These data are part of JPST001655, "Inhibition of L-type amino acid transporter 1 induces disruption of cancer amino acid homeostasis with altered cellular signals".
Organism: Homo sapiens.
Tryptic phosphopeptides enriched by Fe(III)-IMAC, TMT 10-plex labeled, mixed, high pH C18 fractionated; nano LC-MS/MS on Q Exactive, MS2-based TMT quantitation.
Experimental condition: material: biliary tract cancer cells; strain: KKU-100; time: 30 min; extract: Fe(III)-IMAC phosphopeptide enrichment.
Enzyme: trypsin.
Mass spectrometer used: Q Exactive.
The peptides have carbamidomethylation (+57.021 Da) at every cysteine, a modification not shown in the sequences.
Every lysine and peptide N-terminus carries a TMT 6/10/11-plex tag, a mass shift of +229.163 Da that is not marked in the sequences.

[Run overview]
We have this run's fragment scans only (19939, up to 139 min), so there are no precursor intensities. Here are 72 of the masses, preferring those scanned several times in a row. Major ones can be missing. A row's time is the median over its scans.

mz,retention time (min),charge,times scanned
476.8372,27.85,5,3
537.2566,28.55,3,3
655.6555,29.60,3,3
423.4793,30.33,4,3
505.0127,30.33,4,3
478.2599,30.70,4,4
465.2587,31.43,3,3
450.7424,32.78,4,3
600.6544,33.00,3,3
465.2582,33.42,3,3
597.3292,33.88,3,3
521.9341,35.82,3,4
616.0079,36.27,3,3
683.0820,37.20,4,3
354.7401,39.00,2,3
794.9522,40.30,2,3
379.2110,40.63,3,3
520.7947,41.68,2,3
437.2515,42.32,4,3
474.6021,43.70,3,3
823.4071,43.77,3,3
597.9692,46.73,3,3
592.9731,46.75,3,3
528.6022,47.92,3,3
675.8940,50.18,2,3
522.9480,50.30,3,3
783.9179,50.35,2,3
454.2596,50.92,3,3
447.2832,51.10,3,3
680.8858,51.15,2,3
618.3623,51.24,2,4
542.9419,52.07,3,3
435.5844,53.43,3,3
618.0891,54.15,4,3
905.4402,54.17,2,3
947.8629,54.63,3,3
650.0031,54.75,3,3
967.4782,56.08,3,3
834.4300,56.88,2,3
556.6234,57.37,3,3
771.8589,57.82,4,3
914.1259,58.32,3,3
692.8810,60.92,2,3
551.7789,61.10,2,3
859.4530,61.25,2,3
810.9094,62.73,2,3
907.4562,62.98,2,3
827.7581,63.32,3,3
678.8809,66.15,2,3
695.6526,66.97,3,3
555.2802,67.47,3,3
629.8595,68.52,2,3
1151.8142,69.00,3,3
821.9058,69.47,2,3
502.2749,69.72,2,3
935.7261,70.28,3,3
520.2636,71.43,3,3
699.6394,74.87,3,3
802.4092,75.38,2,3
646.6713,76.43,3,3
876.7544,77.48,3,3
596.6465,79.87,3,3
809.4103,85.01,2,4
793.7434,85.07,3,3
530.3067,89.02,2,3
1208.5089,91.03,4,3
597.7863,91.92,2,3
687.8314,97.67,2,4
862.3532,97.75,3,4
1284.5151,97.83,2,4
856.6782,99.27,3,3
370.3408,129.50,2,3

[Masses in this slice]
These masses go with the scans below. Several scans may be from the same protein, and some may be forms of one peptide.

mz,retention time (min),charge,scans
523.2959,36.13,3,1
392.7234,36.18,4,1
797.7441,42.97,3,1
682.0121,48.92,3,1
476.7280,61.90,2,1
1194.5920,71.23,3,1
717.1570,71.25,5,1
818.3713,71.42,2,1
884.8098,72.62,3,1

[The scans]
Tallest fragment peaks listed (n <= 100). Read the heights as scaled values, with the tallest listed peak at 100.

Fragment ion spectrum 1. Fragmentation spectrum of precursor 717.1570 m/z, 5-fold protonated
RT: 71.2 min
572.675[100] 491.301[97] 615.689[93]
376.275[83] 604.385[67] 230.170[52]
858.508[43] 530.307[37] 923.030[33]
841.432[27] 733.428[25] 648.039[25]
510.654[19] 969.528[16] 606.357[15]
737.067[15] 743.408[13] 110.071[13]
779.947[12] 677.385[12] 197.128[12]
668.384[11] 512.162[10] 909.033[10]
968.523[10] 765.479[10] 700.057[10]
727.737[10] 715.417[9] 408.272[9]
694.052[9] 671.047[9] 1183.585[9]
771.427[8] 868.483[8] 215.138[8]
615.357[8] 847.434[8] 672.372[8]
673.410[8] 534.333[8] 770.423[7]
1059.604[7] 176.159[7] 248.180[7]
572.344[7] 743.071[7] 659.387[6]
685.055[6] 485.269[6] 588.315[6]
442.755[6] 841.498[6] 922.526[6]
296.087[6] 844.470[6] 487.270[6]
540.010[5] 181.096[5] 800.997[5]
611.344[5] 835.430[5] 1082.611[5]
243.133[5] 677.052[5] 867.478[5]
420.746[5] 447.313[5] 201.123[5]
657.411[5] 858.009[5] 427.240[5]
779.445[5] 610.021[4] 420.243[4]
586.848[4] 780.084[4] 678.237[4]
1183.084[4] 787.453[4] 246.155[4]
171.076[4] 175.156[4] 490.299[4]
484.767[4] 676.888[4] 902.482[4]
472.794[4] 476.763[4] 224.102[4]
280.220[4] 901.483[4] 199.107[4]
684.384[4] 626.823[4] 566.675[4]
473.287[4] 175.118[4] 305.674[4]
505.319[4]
Shortlist:
1) KVEEDLKADEPSS(ph)EES(ph)DLEIDK (confidence 0.45)
2) KVEEDLKADEPS(ph)SEES(ph)DLEIDK (confidence 0.40)
3) KVEEDLKADEPS(ph)S(ph)EESDLEIDK (confidence 0.15)
Localization is not certain.
Assignments for the leading candidate:
* 376.275 = y1
* 491.301 = y2
* 246.155 = y2++
* 604.385 = y3
* 733.428 = y4
* 408.272 = b3++
* 472.794 = b4++
* 1059.604 = b5
* 530.307 = b5++
* 586.848 = b6++
* 765.479 = b7++
* 510.654 = b7+++
* 800.997 = b8++
* 534.333 = b8+++
* 858.508 = b9++
* 572.675 = b9+++
* 923.030 = b10++
* 615.689 = b10+++
* 648.039 = b11+++
* 677.052 = b12+++
* 473.287 = y2-H2O
* 715.417 = y4-H2O
* 215.138 = int LE-CO
* 243.133 = int LE
* 657.411 = int DLKA
* 230.170 = cleaved tag

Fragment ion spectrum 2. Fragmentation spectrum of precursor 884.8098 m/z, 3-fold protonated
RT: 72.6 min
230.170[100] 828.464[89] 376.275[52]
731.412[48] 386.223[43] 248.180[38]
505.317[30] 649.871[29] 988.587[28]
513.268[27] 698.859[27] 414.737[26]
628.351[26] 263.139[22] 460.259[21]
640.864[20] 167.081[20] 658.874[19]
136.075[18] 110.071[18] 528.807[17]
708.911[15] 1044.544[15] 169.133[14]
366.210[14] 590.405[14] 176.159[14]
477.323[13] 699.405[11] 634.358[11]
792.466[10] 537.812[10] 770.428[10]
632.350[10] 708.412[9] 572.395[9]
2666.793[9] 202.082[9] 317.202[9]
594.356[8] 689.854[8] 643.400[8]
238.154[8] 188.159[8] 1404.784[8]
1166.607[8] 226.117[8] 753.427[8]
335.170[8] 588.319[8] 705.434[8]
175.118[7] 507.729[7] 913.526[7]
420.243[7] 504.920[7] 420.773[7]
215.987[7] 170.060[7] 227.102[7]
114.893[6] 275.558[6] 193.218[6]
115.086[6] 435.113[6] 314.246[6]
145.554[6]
Shortlist:
1) SS(ph)PKSEIEVISEPPEEK (confidence 0.90)
Assignments:
* 376.275 = y1
* 505.317 = y2
* 634.358 = y3
* 731.412 = y4
* 366.210 = y4++
* 828.464 = y5
* 414.737 = y5++
* 1044.544 = y7
* 317.202 = b1
* 698.859 = b8++
* 386.223 = b2-H3PO4
* 420.773 = b4-H3PO4++
* 528.807 = b6-H3PO4++
* 649.871 = b8-H3PO4++
* 689.854 = b8-H2O++
* 699.405 = b9-H3PO4++
* 227.102 = int EP
* 230.170 = cleaved tag

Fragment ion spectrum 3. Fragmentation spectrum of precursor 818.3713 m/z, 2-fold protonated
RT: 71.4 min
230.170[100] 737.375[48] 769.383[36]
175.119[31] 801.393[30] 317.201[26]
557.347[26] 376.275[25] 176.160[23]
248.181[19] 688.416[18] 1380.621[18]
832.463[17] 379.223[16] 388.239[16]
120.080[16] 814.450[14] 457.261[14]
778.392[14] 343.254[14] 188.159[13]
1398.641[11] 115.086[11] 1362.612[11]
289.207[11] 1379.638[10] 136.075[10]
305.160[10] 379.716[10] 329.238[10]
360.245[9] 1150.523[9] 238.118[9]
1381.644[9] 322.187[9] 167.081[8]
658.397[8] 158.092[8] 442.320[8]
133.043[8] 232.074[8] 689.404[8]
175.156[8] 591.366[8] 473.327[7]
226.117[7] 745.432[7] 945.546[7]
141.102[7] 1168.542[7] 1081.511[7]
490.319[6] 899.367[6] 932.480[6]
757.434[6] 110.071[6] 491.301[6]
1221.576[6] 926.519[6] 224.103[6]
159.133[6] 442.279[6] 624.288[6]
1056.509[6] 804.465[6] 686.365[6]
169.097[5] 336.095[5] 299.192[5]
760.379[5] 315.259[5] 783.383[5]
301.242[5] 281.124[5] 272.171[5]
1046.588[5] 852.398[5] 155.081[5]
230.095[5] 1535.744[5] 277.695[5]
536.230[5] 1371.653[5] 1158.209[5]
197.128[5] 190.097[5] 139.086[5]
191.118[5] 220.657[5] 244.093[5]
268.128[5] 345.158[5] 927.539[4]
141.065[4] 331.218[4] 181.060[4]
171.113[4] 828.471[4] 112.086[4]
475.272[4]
Shortlist:
1) SAS(ph)TAGDIACAFR (confidence 0.75)
2) SAST(ph)AGDIACAFR (confidence 0.20)
Localization is not certain.
Assignments for the leading candidate:
* 175.119 = y1
* 322.187 = y2
* 624.288 = y5
* 737.375 = y6
* 852.398 = y7
* 1081.511 = y10
* 317.201 = b1
* 388.239 = b2
* 899.367 = b7
* 158.092 = y1-NH3
* 305.160 = y2-NH3
* 536.230 = y4-NH3
* 1150.523 = y11-H3PO4
* 1221.576 = y12-H3PO4
* 457.261 = b3-H3PO4
* 686.365 = b6-H3PO4
* 801.393 = b7-H3PO4
* 289.207 = a1
* 360.245 = a2
* 769.383 = prec-H3PO4++
* 244.093 = int AGD
* 345.158 = int IAC
* 112.086 = imm. R-NH3
* 120.080 = imm. F
* 133.043 = imm. C(cam)
* 230.170 = cleaved tag

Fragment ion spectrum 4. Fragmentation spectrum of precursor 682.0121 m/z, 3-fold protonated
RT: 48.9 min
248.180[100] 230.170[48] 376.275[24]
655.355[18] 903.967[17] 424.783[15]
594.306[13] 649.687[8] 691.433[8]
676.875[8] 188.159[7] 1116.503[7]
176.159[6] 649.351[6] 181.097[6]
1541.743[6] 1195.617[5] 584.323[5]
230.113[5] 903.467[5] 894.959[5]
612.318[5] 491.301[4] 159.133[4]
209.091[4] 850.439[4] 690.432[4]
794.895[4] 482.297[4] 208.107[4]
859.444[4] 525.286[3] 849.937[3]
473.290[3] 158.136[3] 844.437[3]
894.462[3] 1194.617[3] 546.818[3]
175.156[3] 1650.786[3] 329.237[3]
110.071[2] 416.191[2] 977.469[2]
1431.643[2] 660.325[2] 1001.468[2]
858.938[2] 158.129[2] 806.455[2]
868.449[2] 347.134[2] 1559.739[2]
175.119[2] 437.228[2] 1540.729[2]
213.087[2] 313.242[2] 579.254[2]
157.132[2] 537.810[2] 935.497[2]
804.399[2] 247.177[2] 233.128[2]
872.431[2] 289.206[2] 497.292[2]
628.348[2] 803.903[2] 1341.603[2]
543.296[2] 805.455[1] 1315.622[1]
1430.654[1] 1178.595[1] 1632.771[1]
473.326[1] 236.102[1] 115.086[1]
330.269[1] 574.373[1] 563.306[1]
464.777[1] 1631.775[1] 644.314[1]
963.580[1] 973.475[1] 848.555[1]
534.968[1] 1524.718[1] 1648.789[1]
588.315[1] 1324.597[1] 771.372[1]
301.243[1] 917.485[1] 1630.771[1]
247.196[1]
Shortlist: no reliable match

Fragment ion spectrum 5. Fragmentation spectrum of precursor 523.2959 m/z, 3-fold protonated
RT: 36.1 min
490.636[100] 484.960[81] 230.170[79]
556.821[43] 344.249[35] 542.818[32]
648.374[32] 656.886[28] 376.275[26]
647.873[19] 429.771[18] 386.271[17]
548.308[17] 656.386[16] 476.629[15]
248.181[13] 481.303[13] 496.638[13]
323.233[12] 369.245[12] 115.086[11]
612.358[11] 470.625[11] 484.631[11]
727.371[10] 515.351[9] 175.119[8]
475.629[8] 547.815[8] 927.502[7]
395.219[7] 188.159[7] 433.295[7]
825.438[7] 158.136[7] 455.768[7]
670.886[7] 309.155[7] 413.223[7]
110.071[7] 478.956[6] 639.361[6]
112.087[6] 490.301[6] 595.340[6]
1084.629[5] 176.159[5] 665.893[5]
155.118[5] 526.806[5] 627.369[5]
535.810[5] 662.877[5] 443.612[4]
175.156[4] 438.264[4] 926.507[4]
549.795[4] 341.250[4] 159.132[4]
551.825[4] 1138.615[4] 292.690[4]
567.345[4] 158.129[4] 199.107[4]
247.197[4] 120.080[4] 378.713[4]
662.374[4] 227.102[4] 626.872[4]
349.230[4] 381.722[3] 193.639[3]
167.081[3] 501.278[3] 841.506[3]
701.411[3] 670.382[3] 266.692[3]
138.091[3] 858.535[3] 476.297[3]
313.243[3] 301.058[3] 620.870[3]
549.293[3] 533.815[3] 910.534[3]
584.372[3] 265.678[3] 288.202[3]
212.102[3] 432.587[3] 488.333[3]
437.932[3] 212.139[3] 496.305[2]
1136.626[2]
Shortlist:
1) RPESGS(ph)IRK (confidence 0.85)
2) RPES(ph)GSIRK (confidence 0.10)
Localization is not certain.
Assignments for the leading candidate:
* 376.275 = y1
* 266.692 = y2++
* 323.233 = y3++
* 386.271 = b1
* 193.639 = b1++
* 378.713 = b5++
* 515.351 = y2-NH3
* 858.535 = y6-H3PO4
* 429.771 = y6-H3PO4++
* 1084.629 = y8-H3PO4
* 542.818 = y8-H3PO4++
* 595.340 = b3-NH3
* 825.438 = b6-H3PO4
* 413.223 = b6-H3PO4++
* 547.815 = b8-H3PO4++
* 584.372 = a3
* 490.636 = prec-H3PO4+++
* 112.087 = imm. R-NH3
* 230.170 = cleaved tag

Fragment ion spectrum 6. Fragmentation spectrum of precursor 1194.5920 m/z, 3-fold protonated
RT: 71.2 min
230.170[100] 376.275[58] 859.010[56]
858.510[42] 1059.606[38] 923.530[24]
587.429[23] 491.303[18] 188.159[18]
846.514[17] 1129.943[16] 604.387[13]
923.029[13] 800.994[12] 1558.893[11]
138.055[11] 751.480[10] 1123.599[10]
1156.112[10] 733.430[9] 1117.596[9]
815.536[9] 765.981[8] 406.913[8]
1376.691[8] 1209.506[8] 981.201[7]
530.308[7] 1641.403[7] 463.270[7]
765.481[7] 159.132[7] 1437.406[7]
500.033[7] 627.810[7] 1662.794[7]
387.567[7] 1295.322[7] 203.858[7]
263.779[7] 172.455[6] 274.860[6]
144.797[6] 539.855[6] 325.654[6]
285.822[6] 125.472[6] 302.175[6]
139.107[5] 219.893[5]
Shortlist:
1) KVEEDLKADEPSS(ph)EES(ph)DLEIDK (confidence 0.45)
2) KVEEDLKADEPS(ph)SEES(ph)DLEIDK (confidence 0.35)
3) KVEEDLKADEPS(ph)S(ph)EESDLEIDK (confidence 0.20)
Localization is not certain.
Assignments for the leading candidate:
* 376.275 = y1
* 491.303 = y2
* 604.387 = y3
* 733.430 = y4
* 846.514 = y5
* 587.429 = b1
* 815.536 = b3
* 1059.606 = b5
* 530.308 = b5++
* 765.481 = b7++
* 800.994 = b8++
* 858.510 = b9++
* 923.029 = b10++
* 230.170 = cleaved tag
* 765.981 = b7++ M+1
* 859.010 = b9++ M+1
* 923.530 = b10++ M+1

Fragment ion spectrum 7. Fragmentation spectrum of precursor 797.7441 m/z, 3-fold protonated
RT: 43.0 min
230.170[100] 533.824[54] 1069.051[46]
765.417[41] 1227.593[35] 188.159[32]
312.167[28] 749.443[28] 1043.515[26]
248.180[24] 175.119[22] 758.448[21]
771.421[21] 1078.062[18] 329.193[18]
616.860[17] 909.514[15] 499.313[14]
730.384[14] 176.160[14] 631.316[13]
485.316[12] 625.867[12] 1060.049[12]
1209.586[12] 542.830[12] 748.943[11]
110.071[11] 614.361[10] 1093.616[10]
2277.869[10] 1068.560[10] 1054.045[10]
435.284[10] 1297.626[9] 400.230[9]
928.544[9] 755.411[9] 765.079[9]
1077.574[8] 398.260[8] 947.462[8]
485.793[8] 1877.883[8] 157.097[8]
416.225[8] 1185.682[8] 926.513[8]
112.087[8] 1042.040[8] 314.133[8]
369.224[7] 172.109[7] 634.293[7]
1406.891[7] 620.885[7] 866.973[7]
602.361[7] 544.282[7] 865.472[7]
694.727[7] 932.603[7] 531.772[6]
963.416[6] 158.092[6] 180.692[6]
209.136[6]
Shortlist:
1) PANKQS(ph)PSPSEVSQSPGR (confidence 0.95)
Assignments:
* 175.119 = y1
* 329.193 = y3
* 416.225 = y4
* 544.282 = y5
* 631.316 = y6
* 730.384 = y7
* 1043.515 = y10
* 1227.593 = y12
* 398.260 = b2
* 435.284 = b4++
* 499.313 = b5++
* 158.092 = y1-NH3
* 312.167 = y3-NH3
* 1209.586 = y12-H2O
* 533.824 = b6-H3PO4++
* 625.867 = b8-H3PO4++
* 765.079 = prec-H3PO4+++
* 314.133 = int PSE
* 112.087 = imm. R-NH3
* 230.170 = cleaved tag

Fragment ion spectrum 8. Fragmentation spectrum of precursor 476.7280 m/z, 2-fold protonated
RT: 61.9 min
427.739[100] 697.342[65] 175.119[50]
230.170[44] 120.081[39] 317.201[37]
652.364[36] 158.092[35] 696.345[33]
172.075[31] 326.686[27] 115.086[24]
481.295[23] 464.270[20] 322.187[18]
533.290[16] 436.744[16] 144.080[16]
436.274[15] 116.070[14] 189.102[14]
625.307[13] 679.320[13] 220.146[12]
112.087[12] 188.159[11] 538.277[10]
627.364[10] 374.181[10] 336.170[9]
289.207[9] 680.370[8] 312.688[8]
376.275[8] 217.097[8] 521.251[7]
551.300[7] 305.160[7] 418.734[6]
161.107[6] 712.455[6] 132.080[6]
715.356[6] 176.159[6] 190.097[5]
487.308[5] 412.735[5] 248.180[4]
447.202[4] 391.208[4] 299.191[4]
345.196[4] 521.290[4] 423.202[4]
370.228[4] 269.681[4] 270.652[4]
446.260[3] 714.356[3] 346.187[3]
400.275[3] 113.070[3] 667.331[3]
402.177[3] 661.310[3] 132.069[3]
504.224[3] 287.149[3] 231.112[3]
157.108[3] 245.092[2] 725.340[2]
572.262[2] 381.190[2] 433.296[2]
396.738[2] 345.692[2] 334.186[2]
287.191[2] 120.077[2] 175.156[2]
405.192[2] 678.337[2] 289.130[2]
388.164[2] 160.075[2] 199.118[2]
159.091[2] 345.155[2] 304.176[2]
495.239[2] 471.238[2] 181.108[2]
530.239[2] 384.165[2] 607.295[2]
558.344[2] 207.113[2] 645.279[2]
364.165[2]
Shortlist: unknown

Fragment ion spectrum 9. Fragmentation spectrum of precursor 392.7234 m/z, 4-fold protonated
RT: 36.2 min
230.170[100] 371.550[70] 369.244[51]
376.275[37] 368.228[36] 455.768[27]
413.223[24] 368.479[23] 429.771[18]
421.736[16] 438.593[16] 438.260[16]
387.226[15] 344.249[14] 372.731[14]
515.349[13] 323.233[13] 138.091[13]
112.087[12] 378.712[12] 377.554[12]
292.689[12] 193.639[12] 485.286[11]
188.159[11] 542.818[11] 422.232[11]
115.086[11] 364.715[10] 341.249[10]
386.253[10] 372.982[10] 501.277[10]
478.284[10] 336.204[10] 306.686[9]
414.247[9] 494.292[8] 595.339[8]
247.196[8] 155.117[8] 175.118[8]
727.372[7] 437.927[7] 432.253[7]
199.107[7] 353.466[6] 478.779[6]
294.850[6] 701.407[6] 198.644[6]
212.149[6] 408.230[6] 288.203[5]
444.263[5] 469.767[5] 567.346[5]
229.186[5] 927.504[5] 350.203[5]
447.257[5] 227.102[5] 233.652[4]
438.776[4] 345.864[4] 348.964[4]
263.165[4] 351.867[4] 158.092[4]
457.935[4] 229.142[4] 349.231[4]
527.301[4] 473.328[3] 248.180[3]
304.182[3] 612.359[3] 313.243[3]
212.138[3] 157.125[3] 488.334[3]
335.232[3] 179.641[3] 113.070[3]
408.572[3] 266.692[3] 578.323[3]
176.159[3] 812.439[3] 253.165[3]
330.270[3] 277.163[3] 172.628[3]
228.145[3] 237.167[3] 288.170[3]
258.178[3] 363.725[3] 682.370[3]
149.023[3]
Same neutral mass as scan 5, in a different charge state and at about the same time. Recurring here: scan 5's b1++, b5++, y1, y2++ and y3++.
Shortlist:
1) RPESGS(ph)IRK (confidence 0.99)
Assignments:
* 376.275 = y1
* 266.692 = y2++
* 323.233 = y3++
* 193.639 = b1++
* 612.359 = b3
* 306.686 = b3++
* 350.203 = b4++
* 378.712 = b5++
* 515.349 = y2-NH3
* 258.178 = y2-NH3++
* 386.253 = y5-H3PO4++
* 429.771 = y6-H3PO4++
* 494.292 = y7-H3PO4++
* 542.818 = y8-H3PO4++
* 233.652 = b2-NH3++
* 595.339 = b3-NH3
* 682.370 = b4-NH3
* 413.223 = b6-H3PO4++
* 469.767 = b7-H3PO4++
* 368.228 = prec-H3PO4++++
* 112.087 = imm. R-NH3
* 230.170 = cleaved tag
* 368.479 = prec-H3PO4++++ M+1

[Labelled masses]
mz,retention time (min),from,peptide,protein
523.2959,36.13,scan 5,RPESGS(ph)IRK (site uncertain),SRGAP2
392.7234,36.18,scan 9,RPESGS(ph)IRK,SRGAP2
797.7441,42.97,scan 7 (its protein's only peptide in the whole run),PANKQS(ph)PSPSEVSQSPGR,BRPF1 (rests on one peptide)
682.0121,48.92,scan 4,unknown,-
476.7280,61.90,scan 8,unknown,-
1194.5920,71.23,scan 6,KVEEDLKADEPSS(ph)EES(ph)DLEIDK (site uncertain),ST13 (or a close relative)
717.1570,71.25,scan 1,KVEEDLKADEPSS(ph)EES(ph)DLEIDK (site uncertain),ST13 (or a close relative)
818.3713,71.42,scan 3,SAS(ph)TAGDIACAFR (site uncertain),SRGAP2
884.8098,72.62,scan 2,SS(ph)PKSEIEVISEPPEEK,SRGAP2

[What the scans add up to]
- Scans 2, 3, 5 and 9: 3 peptides of SLIT-ROBO Rho GTPase-activating protein 2 (SRGAP2, O75044). These scans cover residues 795-811, 840-848 and 1011-1023 of its 1071 residues.